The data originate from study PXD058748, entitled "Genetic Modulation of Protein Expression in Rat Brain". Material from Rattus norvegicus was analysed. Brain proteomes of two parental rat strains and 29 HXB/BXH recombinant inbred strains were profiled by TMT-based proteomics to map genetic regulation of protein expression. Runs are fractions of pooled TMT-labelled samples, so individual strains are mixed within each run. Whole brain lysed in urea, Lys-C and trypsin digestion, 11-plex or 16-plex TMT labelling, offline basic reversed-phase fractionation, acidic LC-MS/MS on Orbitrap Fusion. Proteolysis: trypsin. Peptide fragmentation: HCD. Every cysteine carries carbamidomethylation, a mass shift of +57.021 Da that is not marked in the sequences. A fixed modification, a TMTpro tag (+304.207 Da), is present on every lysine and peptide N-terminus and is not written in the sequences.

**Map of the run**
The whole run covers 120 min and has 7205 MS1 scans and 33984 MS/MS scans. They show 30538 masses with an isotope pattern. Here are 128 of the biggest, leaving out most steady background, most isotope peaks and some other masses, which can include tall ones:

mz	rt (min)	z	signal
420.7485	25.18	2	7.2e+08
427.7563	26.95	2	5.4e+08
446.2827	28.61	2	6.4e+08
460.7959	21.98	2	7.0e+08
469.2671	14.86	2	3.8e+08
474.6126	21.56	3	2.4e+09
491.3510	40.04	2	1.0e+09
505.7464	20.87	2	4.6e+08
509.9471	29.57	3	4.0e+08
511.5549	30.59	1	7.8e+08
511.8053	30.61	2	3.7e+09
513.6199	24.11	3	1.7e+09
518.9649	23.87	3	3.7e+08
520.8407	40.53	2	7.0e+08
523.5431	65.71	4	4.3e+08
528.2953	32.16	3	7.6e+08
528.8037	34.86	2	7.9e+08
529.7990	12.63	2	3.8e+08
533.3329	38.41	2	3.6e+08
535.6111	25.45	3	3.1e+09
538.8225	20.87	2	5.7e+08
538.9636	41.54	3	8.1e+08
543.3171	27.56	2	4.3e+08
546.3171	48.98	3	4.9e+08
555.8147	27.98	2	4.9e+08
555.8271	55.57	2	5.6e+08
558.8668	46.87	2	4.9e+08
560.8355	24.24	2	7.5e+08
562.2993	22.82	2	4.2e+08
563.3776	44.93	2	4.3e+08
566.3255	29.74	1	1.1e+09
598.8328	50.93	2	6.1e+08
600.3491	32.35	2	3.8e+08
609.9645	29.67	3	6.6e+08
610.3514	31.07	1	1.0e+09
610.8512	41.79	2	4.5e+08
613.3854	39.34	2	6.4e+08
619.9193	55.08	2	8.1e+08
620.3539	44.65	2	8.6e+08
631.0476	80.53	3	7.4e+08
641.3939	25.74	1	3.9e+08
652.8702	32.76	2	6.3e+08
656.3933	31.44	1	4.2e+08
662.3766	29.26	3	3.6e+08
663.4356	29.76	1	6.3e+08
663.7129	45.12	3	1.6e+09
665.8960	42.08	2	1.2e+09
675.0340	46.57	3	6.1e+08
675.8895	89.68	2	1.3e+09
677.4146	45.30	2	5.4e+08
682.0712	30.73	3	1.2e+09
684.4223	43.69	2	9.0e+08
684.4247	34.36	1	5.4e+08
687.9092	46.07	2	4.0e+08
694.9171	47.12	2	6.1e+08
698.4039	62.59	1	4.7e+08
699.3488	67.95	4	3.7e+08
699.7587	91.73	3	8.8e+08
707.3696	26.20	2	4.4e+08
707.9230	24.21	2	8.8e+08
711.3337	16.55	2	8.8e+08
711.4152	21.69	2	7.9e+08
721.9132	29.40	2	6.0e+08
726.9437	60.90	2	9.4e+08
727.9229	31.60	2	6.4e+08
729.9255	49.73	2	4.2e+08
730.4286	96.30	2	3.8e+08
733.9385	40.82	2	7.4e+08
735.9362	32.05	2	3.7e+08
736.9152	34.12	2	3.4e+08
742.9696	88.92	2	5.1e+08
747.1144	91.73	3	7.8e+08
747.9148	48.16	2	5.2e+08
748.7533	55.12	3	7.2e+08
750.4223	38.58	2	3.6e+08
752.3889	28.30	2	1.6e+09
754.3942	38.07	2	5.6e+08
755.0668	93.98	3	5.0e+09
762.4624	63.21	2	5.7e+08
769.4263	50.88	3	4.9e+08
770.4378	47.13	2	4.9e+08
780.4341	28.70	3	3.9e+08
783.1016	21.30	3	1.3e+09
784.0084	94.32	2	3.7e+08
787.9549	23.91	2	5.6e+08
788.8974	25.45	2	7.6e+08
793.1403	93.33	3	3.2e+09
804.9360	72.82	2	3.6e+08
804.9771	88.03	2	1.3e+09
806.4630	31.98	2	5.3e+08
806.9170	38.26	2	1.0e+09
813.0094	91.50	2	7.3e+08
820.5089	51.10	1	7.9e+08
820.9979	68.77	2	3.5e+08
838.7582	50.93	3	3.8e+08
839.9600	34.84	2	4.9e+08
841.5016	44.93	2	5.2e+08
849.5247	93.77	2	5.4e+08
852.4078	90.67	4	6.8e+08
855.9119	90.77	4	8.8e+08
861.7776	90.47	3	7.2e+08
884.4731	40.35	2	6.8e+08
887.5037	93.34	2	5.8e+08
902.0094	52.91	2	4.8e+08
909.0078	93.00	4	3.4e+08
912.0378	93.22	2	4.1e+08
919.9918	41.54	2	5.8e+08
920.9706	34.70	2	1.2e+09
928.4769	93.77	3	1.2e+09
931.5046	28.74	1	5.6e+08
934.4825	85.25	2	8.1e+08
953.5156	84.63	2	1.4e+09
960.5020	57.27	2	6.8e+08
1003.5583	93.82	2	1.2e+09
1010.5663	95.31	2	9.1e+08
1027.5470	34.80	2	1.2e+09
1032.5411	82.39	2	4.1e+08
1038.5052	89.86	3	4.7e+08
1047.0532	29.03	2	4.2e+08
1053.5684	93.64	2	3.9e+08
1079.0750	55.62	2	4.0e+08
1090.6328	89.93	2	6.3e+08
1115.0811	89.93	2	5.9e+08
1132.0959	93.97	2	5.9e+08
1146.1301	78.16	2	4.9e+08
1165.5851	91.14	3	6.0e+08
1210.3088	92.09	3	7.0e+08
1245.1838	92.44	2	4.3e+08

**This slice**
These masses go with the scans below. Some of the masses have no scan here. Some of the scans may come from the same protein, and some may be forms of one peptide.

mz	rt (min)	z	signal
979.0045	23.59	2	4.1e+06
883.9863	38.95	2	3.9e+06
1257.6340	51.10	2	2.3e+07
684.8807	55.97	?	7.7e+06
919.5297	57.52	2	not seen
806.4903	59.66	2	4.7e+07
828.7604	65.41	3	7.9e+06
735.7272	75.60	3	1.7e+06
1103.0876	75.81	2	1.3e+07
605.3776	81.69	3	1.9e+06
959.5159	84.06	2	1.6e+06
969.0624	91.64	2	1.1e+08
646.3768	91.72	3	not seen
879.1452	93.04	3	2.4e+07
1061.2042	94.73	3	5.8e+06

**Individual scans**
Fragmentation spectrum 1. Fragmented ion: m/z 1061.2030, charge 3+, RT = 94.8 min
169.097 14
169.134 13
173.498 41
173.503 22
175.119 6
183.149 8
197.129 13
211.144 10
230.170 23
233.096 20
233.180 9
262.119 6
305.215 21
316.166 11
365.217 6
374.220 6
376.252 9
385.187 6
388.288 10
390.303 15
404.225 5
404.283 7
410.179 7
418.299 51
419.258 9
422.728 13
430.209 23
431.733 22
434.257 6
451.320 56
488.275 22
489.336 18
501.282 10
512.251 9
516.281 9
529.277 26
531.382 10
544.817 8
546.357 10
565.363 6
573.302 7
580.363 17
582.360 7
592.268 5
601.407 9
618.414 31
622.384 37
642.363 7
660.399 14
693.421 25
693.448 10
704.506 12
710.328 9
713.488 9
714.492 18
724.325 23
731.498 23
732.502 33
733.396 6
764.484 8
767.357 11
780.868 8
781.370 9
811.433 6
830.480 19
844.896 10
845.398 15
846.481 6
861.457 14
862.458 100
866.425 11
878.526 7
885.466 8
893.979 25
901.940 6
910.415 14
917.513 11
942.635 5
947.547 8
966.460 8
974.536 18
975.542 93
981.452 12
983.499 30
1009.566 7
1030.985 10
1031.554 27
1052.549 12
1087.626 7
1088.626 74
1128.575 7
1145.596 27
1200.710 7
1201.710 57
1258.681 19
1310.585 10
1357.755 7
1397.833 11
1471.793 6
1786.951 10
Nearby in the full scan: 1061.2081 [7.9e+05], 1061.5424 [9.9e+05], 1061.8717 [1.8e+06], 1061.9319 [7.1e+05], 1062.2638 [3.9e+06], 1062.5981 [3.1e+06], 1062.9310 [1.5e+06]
Fragment annotation: 451.320 [y1 +K], 580.363 [y2 +E], 693.448 [y3 +L], 764.484 [y4 +A], 878.526 [y5 +N], 1009.566 [y6 +M], 434.257 [b1 +E], 767.357 [b4 +DSM], 866.425 [b5 +V], 981.452 [b6 +D], 1310.585 [b9 +NSQ], 724.325 [b10++ +H], 780.868 [b11++ +L], 844.896 [b12++ +Q], 305.215 [tag ion], 781.370 [b11++ iso1], 845.398 [b12++ iso1]
ID: EDSMVDNSQHLQIEELMNALEK
Confidence: 0.90

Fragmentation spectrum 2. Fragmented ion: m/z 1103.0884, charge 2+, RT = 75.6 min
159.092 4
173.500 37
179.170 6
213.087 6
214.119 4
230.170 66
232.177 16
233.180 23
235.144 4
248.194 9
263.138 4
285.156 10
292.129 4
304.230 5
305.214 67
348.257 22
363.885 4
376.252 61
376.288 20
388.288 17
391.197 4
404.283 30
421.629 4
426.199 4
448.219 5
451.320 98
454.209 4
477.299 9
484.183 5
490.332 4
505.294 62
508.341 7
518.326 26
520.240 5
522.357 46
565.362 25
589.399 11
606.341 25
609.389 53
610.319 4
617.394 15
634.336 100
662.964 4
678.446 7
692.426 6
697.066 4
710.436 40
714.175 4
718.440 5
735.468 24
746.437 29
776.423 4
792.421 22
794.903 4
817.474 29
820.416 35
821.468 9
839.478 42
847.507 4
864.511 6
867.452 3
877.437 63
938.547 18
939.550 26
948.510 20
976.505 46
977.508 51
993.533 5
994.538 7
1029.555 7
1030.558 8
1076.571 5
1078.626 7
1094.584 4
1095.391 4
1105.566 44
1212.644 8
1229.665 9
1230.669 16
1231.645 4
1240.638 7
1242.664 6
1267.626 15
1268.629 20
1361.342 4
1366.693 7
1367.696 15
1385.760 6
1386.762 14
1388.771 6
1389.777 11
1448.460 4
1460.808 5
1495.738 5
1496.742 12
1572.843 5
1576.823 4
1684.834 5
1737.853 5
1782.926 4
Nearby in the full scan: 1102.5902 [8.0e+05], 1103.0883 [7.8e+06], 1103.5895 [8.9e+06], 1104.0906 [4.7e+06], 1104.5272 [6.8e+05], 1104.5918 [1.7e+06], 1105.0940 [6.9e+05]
Fragment annotation: 451.320 [y1 +K], 522.357 [y2 +A], 609.389 [y3 +S], 710.436 [y4 +T], 839.478 [y5 +E], 938.547 [y6 +V], 1229.665 [y8 +QY], 1385.760 [y10 +GV], 376.252 [b1 +A], 505.294 [b2 +E], 634.336 [b3 +E], 820.416 [b4 +W], 877.437 [b5 +G], 976.505 [b6 +V], 1267.626 [b8 +QY], 1366.693 [b9 +V], 1495.738 [b10 +E], 692.426 [y4-H2O], 821.468 [y5-H2O], 1212.644 [y8-NH3], 348.257 [a1], 477.299 [a2], 606.341 [a3], 792.421 [a4], 948.510 [a6], 1094.584 [precursor-NH3++], 235.144 [internal YV-CO], 263.138 [internal YV], 285.156 [internal GVQ], 292.129 [internal QY], 391.197 [internal VQY], 448.219 [internal GVQY], 520.240 [internal QYVE], 159.092 [immonium W], 305.214 [tag ion], 977.508 [b6 iso1], 1268.629 [b8 iso1]
ID: AEEWGVQYVETSAK
Confidence: 0.99

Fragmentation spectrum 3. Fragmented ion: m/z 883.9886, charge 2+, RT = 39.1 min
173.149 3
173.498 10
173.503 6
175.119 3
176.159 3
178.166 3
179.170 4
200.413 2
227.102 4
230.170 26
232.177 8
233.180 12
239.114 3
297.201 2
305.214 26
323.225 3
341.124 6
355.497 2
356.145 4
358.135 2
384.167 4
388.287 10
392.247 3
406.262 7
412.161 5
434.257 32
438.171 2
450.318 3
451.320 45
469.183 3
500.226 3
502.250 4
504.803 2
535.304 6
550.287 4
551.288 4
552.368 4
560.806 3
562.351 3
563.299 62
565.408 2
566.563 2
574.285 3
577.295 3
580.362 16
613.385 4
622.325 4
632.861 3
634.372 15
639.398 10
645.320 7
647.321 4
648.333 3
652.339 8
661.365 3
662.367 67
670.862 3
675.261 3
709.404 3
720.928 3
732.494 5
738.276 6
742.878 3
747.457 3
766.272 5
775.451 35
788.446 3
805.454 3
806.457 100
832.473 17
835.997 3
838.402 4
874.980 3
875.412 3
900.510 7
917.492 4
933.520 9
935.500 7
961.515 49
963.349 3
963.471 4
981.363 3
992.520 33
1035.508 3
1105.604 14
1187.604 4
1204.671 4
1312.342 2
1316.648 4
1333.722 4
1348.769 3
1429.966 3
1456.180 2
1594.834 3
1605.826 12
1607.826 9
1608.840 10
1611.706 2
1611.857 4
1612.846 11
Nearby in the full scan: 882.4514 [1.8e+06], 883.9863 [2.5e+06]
Fragment annotation: 451.320 [y1 +K], 580.362 [y2 +E], 709.404 [y3 +E], 806.457 [y4 +P], 935.500 [y5 +E], 992.520 [y6 +G], 1105.604 [y7 +I], 1204.671 [y8 +V], 1333.722 [y9 +E], 434.257 [b1 +E], 563.299 [b2 +E], 662.367 [b3 +V], 775.451 [b4 +I], 832.473 [b5 +G], 961.515 [b6 +E], 1187.604 [b8 +PE], 1316.648 [b9 +E], 562.351 [y2-H2O], 788.446 [y4-H2O], 917.492 [y5-H2O], 406.262 [a1], 535.304 [a2], 634.372 [a3], 747.457 [a4], 933.520 [a6], 874.980 [precursor-H2O++], 227.102 [internal EP], 356.145 [internal EPE], 305.214 [tag ion]
ID: EEVIGEPEEK
Confidence: 0.99

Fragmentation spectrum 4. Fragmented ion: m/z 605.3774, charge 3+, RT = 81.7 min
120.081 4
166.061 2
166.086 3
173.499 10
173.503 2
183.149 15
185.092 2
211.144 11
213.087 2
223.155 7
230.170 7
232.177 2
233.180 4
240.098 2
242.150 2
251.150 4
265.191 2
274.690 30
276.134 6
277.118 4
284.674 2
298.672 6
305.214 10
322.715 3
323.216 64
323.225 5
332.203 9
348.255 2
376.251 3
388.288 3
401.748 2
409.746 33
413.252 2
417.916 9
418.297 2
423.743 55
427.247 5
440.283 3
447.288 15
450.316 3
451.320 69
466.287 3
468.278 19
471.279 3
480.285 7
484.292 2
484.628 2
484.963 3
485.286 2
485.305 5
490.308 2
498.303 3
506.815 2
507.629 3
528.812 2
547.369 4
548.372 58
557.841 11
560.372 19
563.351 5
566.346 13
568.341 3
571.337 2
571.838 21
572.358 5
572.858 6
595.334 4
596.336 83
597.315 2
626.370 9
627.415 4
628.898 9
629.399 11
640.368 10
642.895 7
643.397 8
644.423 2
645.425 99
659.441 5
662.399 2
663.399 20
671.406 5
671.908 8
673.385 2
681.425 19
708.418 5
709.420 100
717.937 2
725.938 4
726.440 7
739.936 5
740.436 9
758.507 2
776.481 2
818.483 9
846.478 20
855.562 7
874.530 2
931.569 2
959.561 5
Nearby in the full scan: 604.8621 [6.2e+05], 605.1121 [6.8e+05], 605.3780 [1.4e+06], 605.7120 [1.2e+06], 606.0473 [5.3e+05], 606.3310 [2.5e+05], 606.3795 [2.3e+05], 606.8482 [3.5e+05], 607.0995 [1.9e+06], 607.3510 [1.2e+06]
Fragment annotation: 451.320 [y1 +K], 548.372 [y2 +P], 274.690 [y2++], 645.425 [y3 +P], 323.216 [y3++], 758.507 [y4 +L], 855.562 [y5 +P], 468.278 [b1 +Y], 596.336 [b2 +Q], 709.420 [b3 +I], 846.478 [b4 +H], 423.743 [b4++], 959.561 [b5 +I], 480.285 [b5++], 528.812 [b6++ +P], 627.415 [y3-H2O], 471.279 [b5-H2O++], 440.283 [a1], 568.341 [a2], 681.425 [a3], 818.483 [a4], 931.569 [a5], 183.149 [internal IP-CO], 211.144 [internal IP], 223.155 [internal IH-CO], 242.150 [internal QI], 251.150 [internal IH], 305.214 [tag ion]
ID: YQIHIPLPPK
Confidence: 0.99

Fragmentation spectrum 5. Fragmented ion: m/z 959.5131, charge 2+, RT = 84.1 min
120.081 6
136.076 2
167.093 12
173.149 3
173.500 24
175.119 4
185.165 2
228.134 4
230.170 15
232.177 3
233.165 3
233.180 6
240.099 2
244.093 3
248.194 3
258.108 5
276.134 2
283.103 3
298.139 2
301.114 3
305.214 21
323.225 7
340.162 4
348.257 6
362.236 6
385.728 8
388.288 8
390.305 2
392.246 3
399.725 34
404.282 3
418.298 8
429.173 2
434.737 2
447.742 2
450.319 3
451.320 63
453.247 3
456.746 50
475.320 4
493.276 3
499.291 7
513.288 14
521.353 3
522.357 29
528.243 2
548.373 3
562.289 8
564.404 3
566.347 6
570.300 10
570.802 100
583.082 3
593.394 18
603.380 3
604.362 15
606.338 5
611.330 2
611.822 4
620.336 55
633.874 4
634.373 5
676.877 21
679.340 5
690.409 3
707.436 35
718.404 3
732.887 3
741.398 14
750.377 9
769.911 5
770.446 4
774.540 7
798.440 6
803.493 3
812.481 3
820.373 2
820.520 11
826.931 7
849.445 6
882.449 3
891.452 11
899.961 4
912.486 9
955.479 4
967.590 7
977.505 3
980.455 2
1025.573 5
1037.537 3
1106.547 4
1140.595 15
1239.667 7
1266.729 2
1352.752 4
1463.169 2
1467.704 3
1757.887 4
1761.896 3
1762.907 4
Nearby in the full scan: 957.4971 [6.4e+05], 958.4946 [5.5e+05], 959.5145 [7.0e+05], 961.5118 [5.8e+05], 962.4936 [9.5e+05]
Fragment annotation: 451.320 [y1 +K], 566.347 [y2 +D], 812.481 [y4 +FV], 362.236 [b1 +G], 493.276 [b2 +M], 679.340 [b4 +GE], 750.377 [b5 +A], 849.445 [b6 +V], 977.505 [b7 +Q], 1106.547 [b8 +E], 1467.704 [b11 +FVD], 120.081 [immonium F], 305.214 [tag ion]
ID: GMGEAVQEFVDK
Confidence: 0.90

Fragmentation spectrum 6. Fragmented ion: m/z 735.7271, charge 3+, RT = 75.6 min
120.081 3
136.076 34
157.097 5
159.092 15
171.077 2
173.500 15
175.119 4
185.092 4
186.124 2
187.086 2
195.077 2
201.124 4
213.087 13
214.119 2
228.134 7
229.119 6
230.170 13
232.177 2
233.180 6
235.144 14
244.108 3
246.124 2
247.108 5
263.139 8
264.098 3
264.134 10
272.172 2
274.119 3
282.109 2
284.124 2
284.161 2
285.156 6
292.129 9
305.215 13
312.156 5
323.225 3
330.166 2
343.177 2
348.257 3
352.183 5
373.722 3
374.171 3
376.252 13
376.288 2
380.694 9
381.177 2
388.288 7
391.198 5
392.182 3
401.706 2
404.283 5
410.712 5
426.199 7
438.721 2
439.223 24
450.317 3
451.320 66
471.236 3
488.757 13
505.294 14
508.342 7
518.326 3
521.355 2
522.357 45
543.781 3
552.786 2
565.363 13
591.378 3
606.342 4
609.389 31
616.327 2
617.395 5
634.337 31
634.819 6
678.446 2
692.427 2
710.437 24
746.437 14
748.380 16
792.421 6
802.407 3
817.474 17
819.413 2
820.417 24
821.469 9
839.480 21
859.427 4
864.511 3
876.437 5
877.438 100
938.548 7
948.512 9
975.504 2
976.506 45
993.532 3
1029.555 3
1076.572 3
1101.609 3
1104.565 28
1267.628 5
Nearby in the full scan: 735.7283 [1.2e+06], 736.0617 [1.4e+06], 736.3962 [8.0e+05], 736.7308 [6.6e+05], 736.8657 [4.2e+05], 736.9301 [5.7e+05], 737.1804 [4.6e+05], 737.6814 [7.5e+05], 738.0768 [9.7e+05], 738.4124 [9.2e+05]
Same neutral mass as scan 2, in a different charge state and at about the same time. Recurring here: that scan's b6, b8, y1, y2, y3, y4, y5 and y6.
Fragment annotation: 451.320 [y1 +K], 522.357 [y2 +A], 609.389 [y3 +S], 710.437 [y4 +T], 839.480 [y5 +E], 938.548 [y6 +V], 1101.609 [y7 +Y], 376.252 [b1 +A], 505.294 [b2 +E], 634.337 [b3 +E], 820.417 [b4 +W], 877.438 [b5 +G], 976.506 [b6 +V], 1104.565 [b7 +Q], 1267.628 [b8 +Y], 591.378 [y3-H2O], 692.427 [y4-H2O], 821.469 [y5-H2O], 616.327 [b3-H2O], 802.407 [b4-H2O], 859.427 [b5-H2O], 348.257 [a1], 606.342 [a3], 792.421 [a4], 948.512 [a6], 1076.572 [a7], 157.097 [internal GV], 201.124 [internal VE-CO], 228.134 [internal VQ], 229.119 [internal VE], 235.144 [internal YV-CO], 244.108 [internal WG], 263.139 [internal YV], 264.134 [internal QY-CO], 285.156 [internal GVQ], 292.129 [internal QY], 312.156 [internal VET-H2O], 330.166 [internal VET], 343.177 [internal WGV], 374.171 [internal YVE-H2O], 391.198 [internal VQY], 392.182 [internal YVE], 471.236 [internal WGVQ], 136.076 [immonium Y], 159.092 [immonium W], 305.215 [tag ion]
ID: AEEWGVQYVETSAK
Confidence: 0.99

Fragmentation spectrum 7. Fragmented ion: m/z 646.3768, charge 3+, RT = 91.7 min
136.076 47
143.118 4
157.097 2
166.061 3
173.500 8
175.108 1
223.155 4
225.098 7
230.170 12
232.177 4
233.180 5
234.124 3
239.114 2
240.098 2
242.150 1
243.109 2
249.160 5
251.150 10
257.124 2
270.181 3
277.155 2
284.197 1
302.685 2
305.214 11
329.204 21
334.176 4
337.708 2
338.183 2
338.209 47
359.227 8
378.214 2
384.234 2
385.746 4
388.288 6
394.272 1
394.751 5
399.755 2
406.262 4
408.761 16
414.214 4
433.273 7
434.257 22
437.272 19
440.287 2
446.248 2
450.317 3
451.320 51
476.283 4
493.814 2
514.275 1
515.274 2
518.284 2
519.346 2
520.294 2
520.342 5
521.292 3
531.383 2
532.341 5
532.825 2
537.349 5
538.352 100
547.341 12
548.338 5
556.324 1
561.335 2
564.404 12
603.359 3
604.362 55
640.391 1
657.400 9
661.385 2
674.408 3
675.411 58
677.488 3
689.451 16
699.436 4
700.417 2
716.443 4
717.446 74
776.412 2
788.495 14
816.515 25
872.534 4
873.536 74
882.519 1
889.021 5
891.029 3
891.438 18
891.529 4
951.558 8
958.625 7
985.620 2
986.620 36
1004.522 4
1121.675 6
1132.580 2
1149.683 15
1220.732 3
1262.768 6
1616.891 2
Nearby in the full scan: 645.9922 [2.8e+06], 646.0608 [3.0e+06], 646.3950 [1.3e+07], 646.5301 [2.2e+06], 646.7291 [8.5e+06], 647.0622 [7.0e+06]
Fragment annotation: 451.320 [y1 +K], 564.404 [y2 +L], 677.488 [y3 +L], 433.273 [b1 +Q], 532.341 [b2 +V], 661.385 [b3 +E], 776.412 [b4 +D], 891.438 [b5 +D], 1004.522 [b6 +I], 1132.580 [b7 +Q], 305.214 [tag ion]
ID: QVEDDIQQLLK
Confidence: 0.90
Looks chimeric with: ELGIVGLYLHSK, charge 3, m/z 646.39; its peaks: 538.352 [y2], 547.341 [b2], 604.362 [b3], 675.411 [y3], 717.446 [b4], 788.495 [y4], 816.515 [b5], 873.536 [b6], 951.558 [y5], 986.620 [b7], 1149.683 [b8], 1220.732 [y8], 1262.768 [b9]

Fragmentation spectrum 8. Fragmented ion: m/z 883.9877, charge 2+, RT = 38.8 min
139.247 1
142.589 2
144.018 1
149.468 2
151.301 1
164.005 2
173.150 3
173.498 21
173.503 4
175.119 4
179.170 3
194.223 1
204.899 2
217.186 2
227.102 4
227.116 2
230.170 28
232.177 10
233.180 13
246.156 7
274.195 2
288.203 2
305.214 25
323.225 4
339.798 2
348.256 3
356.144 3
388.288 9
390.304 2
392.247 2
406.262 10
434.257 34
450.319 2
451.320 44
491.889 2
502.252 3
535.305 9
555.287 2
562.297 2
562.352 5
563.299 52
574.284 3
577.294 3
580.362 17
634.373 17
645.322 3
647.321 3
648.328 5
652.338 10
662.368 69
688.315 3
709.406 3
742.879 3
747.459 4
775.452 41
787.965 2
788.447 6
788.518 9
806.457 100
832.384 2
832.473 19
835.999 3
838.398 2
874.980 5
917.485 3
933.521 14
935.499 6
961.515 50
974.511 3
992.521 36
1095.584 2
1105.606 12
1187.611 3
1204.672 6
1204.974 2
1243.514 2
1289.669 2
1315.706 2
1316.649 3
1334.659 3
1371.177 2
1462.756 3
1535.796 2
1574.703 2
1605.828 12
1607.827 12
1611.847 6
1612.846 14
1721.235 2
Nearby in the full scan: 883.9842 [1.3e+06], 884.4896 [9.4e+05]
The same precursor as scan 3 and at about the same time. Shared peaks include scan 3's y1, y2, y3, y4, y5, y6, y7 and y8.
Fragment annotation: 451.320 [y1 +K], 580.362 [y2 +E], 709.406 [y3 +E], 806.457 [y4 +P], 935.499 [y5 +E], 992.521 [y6 +G], 1105.606 [y7 +I], 1204.672 [y8 +V], 434.257 [b1 +E], 563.299 [b2 +E], 662.368 [b3 +V], 775.452 [b4 +I], 832.473 [b5 +G], 961.515 [b6 +E], 1187.611 [b8 +PE], 1316.649 [b9 +E], 562.352 [y2-H2O], 788.447 [y4-H2O], 917.485 [y5-H2O], 974.511 [y6-H2O], 1315.706 [y9-H2O], 406.262 [a1], 535.305 [a2], 634.373 [a3], 747.459 [a4], 933.521 [a6], 874.980 [precursor-H2O++], 227.102 [internal EP], 356.144 [internal EPE], 305.214 [tag ion]
ID: EEVIGEPEEK
Confidence: 0.99

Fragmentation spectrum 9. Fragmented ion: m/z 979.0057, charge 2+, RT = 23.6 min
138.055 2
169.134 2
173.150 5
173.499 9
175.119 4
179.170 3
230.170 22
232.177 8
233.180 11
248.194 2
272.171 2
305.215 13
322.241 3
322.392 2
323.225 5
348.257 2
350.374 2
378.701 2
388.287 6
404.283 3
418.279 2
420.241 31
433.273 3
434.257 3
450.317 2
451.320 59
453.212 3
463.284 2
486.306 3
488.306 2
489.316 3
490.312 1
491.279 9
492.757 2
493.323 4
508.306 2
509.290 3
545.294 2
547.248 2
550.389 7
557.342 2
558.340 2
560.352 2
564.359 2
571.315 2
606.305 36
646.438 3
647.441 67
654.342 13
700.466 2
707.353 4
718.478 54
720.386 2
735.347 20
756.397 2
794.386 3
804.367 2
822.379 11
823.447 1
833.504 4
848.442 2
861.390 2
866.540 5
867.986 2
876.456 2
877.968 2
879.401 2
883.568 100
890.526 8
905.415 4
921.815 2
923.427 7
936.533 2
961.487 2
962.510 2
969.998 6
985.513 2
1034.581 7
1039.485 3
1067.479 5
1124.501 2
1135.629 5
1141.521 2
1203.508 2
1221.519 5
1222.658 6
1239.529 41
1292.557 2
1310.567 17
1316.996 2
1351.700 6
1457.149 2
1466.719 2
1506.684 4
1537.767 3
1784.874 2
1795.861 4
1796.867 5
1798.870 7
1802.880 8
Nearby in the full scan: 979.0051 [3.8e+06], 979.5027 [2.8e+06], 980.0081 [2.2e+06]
Fragment annotation: 451.320 [y1 +K], 550.389 [y2 +V], 647.441 [y3 +P], 718.478 [y4 +A], 833.504 [y5 +D], 890.526 [y6 +G], 1034.581 [y8 +GS], 1135.629 [y9 +T], 1222.658 [y10 +S], 1351.700 [y11 +E], 1466.719 [y12 +D], 1537.767 [y13 +A], 420.241 [b1 +D], 491.279 [b2 +A], 606.305 [b3 +D], 735.347 [b4 +E], 822.379 [b5 +S], 923.427 [b6 +T], 1067.479 [b8 +GS], 1124.501 [b9 +G], 1239.529 [b10 +D], 1310.567 [b11 +A], 1506.684 [b13 +PV], 700.466 [y4-H2O], 804.367 [b5-H2O], 905.415 [b6-H2O], 1221.519 [b10-H2O], 1292.557 [b11-H2O], 463.284 [a2], 707.353 [a4], 794.386 [a5], 1039.485 [a8], 969.998 [precursor-H2O++], 305.215 [tag ion]
ID: DADESTGSGDAPVK
Confidence: 0.99

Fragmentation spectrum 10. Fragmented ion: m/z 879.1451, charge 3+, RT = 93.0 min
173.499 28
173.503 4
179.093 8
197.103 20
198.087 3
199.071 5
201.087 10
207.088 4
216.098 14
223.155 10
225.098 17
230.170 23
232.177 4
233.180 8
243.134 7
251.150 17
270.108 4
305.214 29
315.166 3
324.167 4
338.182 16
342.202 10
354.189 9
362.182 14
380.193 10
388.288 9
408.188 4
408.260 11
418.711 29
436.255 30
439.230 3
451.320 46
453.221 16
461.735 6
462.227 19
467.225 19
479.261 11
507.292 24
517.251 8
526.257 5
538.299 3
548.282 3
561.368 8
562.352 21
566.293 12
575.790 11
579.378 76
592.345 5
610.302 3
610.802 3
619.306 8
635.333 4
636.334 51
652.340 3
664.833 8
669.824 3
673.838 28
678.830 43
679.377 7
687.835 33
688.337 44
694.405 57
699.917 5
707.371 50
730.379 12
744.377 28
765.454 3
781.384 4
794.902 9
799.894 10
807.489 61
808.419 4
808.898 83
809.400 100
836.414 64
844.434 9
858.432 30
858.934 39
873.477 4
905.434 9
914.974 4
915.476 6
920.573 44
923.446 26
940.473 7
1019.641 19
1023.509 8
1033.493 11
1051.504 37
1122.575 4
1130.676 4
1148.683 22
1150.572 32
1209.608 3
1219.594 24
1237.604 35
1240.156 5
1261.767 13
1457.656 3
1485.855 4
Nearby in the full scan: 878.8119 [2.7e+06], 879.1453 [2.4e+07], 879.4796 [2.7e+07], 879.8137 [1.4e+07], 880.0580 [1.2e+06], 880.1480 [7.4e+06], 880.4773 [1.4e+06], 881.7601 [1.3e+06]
Fragment annotation: 451.320 [y1 +K], 579.378 [y2 +Q], 694.405 [y3 +D], 807.489 [y4 +L], 920.573 [y5 +I], 1019.641 [y6 +V], 1148.683 [y7 +E], 1261.767 [y8 +L], 699.917 [y9++ +H], 1485.855 [y10 +S], 436.255 [b1 +M], 507.292 [b2 +A], 636.334 [b3 +E], 707.371 [b4 +A], 836.414 [b5 +E], 923.446 [b6 +S], 1051.504 [b7 +Q], 1150.572 [b8 +V], 1237.604 [b9 +S], 687.835 [b10++ +H], 744.377 [b11++ +L], 808.898 [b12++ +E], 858.432 [b13++ +V], 914.974 [b14++ +I], 561.368 [y2-H2O], 562.352 [y2-NH3], 1130.676 [y7-H2O], 905.434 [b6-H2O], 1033.493 [b7-H2O], 1219.594 [b9-H2O], 678.830 [b10-H2O++], 799.894 [b12-H2O++], 408.260 [a1], 679.377 [a4], 808.419 [a5], 1023.509 [a7], 1122.575 [a8], 1209.608 [a9], 873.477 [precursor-NH3+++], 197.103 [internal SH-CO], 198.087 [internal SQ-H2O], 201.087 [internal AE], 207.088 [internal SH-H2O], 216.098 [internal SQ], 223.155 [internal HL-CO], 225.098 [internal SH], 243.134 [internal LE], 251.150 [internal HL], 315.166 [internal SQV], 324.167 [internal VSH], 338.182 [internal SHL], 342.202 [internal LEV], 362.182 [internal HLE-H2O], 380.193 [internal HLE], 467.225 [internal SHLE], 479.261 [internal HLEV], 305.214 [tag ion], 688.337 [b10++ iso1], 809.400 [b12++ iso1], 858.934 [b13++ iso1], 915.476 [b14++ iso1]
ID: MAEAESQVSHLEVILDQK
Confidence: 0.99

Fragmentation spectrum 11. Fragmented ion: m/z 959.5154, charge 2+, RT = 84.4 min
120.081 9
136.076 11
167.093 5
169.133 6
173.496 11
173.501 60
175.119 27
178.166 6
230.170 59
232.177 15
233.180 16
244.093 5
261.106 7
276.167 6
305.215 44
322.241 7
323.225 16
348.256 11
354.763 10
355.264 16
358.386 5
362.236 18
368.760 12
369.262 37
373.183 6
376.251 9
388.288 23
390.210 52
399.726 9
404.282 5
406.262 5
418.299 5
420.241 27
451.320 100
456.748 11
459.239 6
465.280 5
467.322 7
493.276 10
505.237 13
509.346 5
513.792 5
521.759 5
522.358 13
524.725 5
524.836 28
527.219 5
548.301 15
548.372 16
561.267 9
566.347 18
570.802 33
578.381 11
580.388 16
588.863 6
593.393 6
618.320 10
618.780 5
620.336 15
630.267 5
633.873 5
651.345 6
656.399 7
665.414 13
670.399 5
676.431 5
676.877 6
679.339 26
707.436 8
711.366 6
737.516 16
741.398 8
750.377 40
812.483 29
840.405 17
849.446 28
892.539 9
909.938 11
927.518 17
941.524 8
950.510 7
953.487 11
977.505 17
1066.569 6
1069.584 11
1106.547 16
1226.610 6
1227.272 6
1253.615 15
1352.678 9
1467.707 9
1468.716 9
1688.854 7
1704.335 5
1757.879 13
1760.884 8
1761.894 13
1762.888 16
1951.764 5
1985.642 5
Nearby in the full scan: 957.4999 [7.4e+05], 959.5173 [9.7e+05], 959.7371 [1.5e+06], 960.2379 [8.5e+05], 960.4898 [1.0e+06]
The same precursor as scan 5 and at about the same time. Shared peaks include that scan's b5, b6, b7, b8, b11, y1, y2 and y4.
Fragment annotation: 451.320 [y1 +K], 566.347 [y2 +D], 665.414 [y3 +V], 812.483 [y4 +F], 941.524 [y5 +E], 1069.584 [y6 +Q], 362.236 [b1 +G], 493.276 [b2 +M], 679.339 [b4 +GE], 750.377 [b5 +A], 849.446 [b6 +V], 977.505 [b7 +Q], 1106.547 [b8 +E], 1253.615 [b9 +F], 1352.678 [b10 +V], 1467.707 [b11 +D], 465.280 [a2], 651.345 [a4], 950.510 [precursor-H2O++], 120.081 [immonium F], 305.215 [tag ion], 1468.716 [b11 iso1]
ID: GMGEAVQEFVDK
Confidence: 0.99

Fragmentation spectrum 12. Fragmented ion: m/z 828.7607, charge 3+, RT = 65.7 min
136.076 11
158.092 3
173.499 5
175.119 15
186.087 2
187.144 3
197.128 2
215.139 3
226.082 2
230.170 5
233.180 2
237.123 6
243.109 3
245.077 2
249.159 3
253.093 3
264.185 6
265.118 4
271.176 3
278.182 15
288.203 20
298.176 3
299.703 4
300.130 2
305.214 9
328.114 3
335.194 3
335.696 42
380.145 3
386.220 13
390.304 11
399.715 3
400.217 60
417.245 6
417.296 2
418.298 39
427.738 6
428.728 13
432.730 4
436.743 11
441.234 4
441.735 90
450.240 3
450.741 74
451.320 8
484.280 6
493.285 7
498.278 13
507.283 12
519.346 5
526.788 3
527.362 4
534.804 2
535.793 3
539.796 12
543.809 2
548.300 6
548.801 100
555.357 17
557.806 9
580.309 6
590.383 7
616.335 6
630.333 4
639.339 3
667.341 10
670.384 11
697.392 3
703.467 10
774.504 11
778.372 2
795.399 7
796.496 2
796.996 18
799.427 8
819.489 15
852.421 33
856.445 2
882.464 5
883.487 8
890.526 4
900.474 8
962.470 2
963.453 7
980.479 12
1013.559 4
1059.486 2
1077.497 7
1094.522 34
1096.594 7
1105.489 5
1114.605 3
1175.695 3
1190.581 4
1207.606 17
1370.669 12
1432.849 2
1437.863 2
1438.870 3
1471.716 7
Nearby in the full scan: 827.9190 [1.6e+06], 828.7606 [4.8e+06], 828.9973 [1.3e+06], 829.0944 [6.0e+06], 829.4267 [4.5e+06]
Fragment annotation: 175.119 [y1 +R], 288.203 [y2 +I], 417.245 [y3 +E], 580.309 [y4 +Y], 667.341 [y5 +S], 795.399 [y6 +Q], 852.421 [y7 +G], 980.479 [y8 +Q], 1094.522 [y9 +N], 1207.606 [y10 +L], 1370.669 [y11 +Y], 1471.716 [y12 +T], 418.298 [b1 +L], 555.357 [b2 +H], 278.182 [b2++], 670.384 [b3 +D], 335.696 [b3++], 799.427 [b4 +E], 400.217 [b4++], 900.474 [b5 +T], 450.741 [b5++], 1013.559 [b6 +L], 507.283 [b6++], 1114.605 [b7 +T], 557.806 [b7++], 639.339 [b8++ +Y], 158.092 [y1-NH3], 271.176 [y2-NH3], 778.372 [y6-NH3], 962.470 [y8-H2O], 963.453 [y8-NH3], 1077.497 [y9-NH3], 1190.581 [y10-NH3], 882.464 [b5-H2O], 441.735 [b5-H2O++], 498.278 [b6-H2O++], 1096.594 [b7-H2O], 548.801 [b7-H2O++], 630.333 [b8-H2O++], 390.304 [a1], 527.362 [a2], 186.087 [internal QG], 187.144 [internal TL-CO], 197.128 [internal TL-H2O], 215.139 [internal TL], 237.123 [internal TY-CO], 243.109 [internal NQ], 245.077 [internal DE], 253.093 [internal HD], 265.118 [internal TY], 300.130 [internal NQG], 380.145 [internal SYE], 136.076 [immonium Y], 305.214 [tag ion]
ID: LHDETLTYLNQGQSYEIR
Confidence: 0.99

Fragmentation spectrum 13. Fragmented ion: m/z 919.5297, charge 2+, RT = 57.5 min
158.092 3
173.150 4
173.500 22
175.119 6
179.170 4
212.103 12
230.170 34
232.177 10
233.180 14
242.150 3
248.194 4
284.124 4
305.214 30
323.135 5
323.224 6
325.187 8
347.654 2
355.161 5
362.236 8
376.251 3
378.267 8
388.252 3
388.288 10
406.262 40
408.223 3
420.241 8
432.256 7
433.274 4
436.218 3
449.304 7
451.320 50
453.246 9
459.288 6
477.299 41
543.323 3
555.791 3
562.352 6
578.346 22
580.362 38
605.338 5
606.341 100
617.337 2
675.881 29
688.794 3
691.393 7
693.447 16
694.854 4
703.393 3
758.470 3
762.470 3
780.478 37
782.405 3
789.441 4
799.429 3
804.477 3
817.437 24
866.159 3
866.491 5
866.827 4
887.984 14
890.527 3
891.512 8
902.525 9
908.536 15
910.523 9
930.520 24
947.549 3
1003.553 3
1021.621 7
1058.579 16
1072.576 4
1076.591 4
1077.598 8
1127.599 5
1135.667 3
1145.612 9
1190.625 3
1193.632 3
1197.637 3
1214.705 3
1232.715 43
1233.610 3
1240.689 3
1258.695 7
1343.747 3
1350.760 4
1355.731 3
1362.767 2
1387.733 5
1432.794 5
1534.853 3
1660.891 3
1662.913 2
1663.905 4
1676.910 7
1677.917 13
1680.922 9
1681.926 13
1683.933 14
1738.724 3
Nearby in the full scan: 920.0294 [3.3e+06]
Fragment annotation: 451.320 [y1 +K], 580.362 [y2 +E], 693.447 [y3 +L], 780.478 [y4 +S], 908.536 [y5 +Q], 1021.621 [y6 +L], 1135.667 [y7 +N], 1232.715 [y8 +P], 1432.794 [y10 +AE], 406.262 [b1 +T], 477.299 [b2 +A], 606.341 [b3 +E], 703.393 [b4 +P], 817.437 [b5 +N], 930.520 [b6 +L], 1058.579 [b7 +Q], 1145.612 [b8 +S], 1258.695 [b9 +L], 1387.733 [b10 +E], 562.352 [y2-H2O], 762.470 [y4-H2O], 890.527 [y5-H2O], 891.512 [y5-NH3], 1214.705 [y8-H2O], 1343.747 [y9-H2O], 459.288 [b2-H2O], 799.429 [b5-H2O], 1127.599 [b8-H2O], 1240.689 [b9-H2O], 378.267 [a1], 449.304 [a2], 578.346 [a3], 789.441 [a5], 902.525 [a6], 910.523 [precursor-H2O++], 212.103 [internal PN], 242.150 [internal LQ], 325.187 [internal PNL], 453.246 [internal PNLQ], 305.214 [tag ion]
ID: TAEPNLQSLEK
Confidence: 0.99

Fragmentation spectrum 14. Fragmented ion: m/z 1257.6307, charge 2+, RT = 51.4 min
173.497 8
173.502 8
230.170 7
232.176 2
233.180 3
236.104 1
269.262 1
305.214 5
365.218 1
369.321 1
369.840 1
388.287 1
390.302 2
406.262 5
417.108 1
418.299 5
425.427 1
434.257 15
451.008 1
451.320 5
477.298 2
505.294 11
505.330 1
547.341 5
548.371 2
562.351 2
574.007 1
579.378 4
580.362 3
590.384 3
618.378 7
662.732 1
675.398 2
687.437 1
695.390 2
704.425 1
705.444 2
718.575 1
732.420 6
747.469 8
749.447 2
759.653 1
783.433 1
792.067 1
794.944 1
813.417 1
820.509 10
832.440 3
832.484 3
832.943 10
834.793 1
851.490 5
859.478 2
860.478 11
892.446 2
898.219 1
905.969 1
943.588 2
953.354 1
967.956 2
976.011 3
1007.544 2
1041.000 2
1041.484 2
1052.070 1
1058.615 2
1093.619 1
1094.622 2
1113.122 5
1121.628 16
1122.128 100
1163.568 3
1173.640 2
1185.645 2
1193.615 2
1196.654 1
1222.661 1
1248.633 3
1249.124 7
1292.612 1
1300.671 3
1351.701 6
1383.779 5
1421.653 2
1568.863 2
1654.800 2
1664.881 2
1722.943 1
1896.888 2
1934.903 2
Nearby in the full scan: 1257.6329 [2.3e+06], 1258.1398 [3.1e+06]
Fragment annotation: 451.320 [y1 +K], 580.362 [y2 +E], 695.390 [y3 +D], 851.490 [y4 +R], 1093.619 [y6 +LE], 1222.661 [y7 +E], 1351.701 [y8 +E], 1654.800 [y11 +GMD], 1896.888 [y13 +NQ], 434.257 [b1 +E], 505.294 [b2 +A], 618.378 [b3 +I], 732.420 [b4 +N], 860.478 [b5 +Q], 1163.568 [b8 +GMD], 1292.612 [b9 +E], 1421.653 [b10 +E], 1934.903 [b14], 967.956 [b14++], 562.351 [y2-H2O], 406.262 [a1], 477.298 [a2], 590.384 [a3], 704.425 [a4], 832.484 [a5], 1248.633 [precursor-H2O++], 1249.124 [precursor-NH3++], 305.214 [tag ion], 1094.622 [y6 iso1]
ID: EAINQGMDEELERDEK
Confidence: 0.99

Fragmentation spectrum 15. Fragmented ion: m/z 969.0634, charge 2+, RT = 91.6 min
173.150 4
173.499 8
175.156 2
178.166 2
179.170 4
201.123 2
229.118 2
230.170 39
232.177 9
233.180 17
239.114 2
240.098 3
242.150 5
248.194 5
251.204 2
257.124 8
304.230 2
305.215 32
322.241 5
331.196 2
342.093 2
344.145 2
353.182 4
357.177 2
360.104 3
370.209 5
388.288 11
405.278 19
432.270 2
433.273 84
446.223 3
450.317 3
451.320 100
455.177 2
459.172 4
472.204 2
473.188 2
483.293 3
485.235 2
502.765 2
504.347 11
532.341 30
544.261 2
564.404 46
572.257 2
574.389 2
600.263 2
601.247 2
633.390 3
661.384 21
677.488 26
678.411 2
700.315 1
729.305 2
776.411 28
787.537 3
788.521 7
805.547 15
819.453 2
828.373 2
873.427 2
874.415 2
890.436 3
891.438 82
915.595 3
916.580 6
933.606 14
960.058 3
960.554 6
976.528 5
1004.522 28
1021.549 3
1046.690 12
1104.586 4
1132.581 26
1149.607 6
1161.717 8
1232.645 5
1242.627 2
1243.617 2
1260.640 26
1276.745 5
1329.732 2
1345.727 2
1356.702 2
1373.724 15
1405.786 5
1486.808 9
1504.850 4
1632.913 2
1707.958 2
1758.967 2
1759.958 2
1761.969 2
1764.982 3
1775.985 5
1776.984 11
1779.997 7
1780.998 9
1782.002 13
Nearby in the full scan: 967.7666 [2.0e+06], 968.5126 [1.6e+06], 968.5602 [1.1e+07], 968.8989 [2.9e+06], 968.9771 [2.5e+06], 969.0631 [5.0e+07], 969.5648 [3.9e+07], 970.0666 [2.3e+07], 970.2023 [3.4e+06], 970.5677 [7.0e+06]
The same neutral mass as scan 7, at another charge and at about the same time. Recurring here: scan 7's b3, b4, b5, b6, b7, y1, y2 and y3.
Fragment annotation: 451.320 [y1 +K], 564.404 [y2 +L], 677.488 [y3 +L], 805.547 [y4 +Q], 933.606 [y5 +Q], 1046.690 [y6 +I], 1161.717 [y7 +D], 1276.745 [y8 +D], 1405.786 [y9 +E], 1504.850 [y10 +V], 433.273 [b1 +Q], 532.341 [b2 +V], 661.384 [b3 +E], 776.411 [b4 +D], 891.438 [b5 +D], 1004.522 [b6 +I], 1132.581 [b7 +Q], 1260.640 [b8 +Q], 1373.724 [b9 +L], 1486.808 [b10 +L], 787.537 [y4-H2O], 788.521 [y4-NH3], 916.580 [y5-NH3], 873.427 [b5-H2O], 874.415 [b5-NH3], 1242.627 [b8-H2O], 1243.617 [b8-NH3], 1356.702 [b9-NH3], 405.278 [a1], 504.347 [a2], 633.390 [a3], 976.528 [a6], 1104.586 [a7], 1232.645 [a8], 1345.727 [a9], 960.058 [precursor-H2O++], 960.554 [precursor-NH3++], 201.123 [internal VE-CO], 229.118 [internal VE], 242.150 [internal IQ], 257.124 [internal QQ], 342.093 [internal EDD-H2O], 344.145 [internal VED], 357.177 [internal DIQ], 360.104 [internal EDD], 370.209 [internal IQQ], 459.172 [internal VEDD], 472.204 [internal DDIQ], 473.188 [internal EDDI], 483.293 [internal IQQL], 485.235 [internal DIQQ], 305.215 [tag ion]
ID: QVEDDIQQLLK
Confidence: 0.99

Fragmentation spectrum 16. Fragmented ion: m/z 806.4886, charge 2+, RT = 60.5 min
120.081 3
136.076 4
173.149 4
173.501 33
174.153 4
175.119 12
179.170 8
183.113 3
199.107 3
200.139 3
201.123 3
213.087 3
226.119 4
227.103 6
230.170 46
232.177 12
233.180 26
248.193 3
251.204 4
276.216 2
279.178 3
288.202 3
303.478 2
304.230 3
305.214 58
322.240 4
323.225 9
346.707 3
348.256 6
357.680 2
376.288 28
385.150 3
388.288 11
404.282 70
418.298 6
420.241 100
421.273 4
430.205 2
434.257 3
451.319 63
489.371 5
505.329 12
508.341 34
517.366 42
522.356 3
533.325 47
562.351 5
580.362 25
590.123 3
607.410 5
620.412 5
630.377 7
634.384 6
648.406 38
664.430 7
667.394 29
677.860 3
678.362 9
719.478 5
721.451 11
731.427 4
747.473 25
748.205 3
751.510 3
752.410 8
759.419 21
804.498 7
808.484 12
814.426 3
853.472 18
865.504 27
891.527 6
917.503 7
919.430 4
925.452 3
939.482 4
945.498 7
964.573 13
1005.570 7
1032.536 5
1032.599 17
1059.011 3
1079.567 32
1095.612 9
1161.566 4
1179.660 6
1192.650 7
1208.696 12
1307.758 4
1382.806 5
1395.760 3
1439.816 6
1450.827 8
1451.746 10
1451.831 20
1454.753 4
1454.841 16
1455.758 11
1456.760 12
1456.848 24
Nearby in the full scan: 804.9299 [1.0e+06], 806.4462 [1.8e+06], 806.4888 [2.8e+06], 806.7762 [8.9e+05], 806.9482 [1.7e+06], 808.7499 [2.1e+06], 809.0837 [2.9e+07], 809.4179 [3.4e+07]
Fragment annotation: 451.319 [y1 +K], 508.341 [y2 +G], 607.410 [y3 +V], 664.430 [y4 +G], 721.451 [y5 +G], 808.484 [y6 +S], 865.504 [y7 +G], 964.573 [y8 +V], 1095.612 [y9 +M], 1208.696 [y10 +I], 404.282 [b1 +V], 517.366 [b2 +I], 648.406 [b3 +M], 747.473 [b4 +V], 804.498 [b5 +G], 891.527 [b6 +S], 1005.570 [b8 +GG], 376.288 [a1], 489.371 [a2], 620.412 [a3], 719.478 [a4], 305.214 [tag ion]
ID: VIMVGSGGVGK
Confidence: 0.99

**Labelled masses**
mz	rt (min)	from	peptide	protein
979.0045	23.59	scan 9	DADESTGSGDAPVK	Clgn
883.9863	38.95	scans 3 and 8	EEVIGEPEEK	Clgn
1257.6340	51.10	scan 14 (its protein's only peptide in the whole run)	EAINQGMDEELERDEK	Pdhb (rests on one peptide)
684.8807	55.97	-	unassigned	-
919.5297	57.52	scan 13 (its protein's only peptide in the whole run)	TAEPNLQSLEK	Ttyh3 (rests on one peptide)
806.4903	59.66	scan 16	VIMVGSGGVGK	Ralb (or a close relative)
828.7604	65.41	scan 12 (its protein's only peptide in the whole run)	LHDETLTYLNQGQSYEIR	Ubp1 (rests on one peptide)
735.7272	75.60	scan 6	AEEWGVQYVETSAK	Ralb
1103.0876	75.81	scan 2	AEEWGVQYVETSAK	Ralb
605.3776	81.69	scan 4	YQIHIPLPPK	Psmc2
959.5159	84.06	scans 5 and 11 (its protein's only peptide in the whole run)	GMGEAVQEFVDK	Mre11 (rests on one peptide)
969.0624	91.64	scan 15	QVEDDIQQLLK	Psmc2
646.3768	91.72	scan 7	QVEDDIQQLLK	Psmc2
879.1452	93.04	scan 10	MAEAESQVSHLEVILDQK	Erc2
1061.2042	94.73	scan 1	EDSMVDNSQHLQIEELMNALEK	a variant or close relative of Erc2

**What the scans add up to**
- Scans 1 and 10: 2 peptides of ERC protein 2 (Erc2, Q8K3M6) or of its close relatives.
- Scans 2, 6 and 16: 2 peptides of Ras-related protein Ral-B (Ralb, P36860). These scans cover residues 17-27 and 147-160 of its 206 residues. 1 of the peptides could also come from a close relative.
- Scans 3, 8 and 9: 2 peptides of Calmegin (Clgn, D3ZFS2). These scans cover residues 552-561 and 589-602 of its 612 residues.
- Scans 4, 7 and 15: 2 peptides of 26S proteasome regulatory subunit 7 (Psmc2, Q63347). These scans cover residues 47-57 and 147-156 of its 433 residues.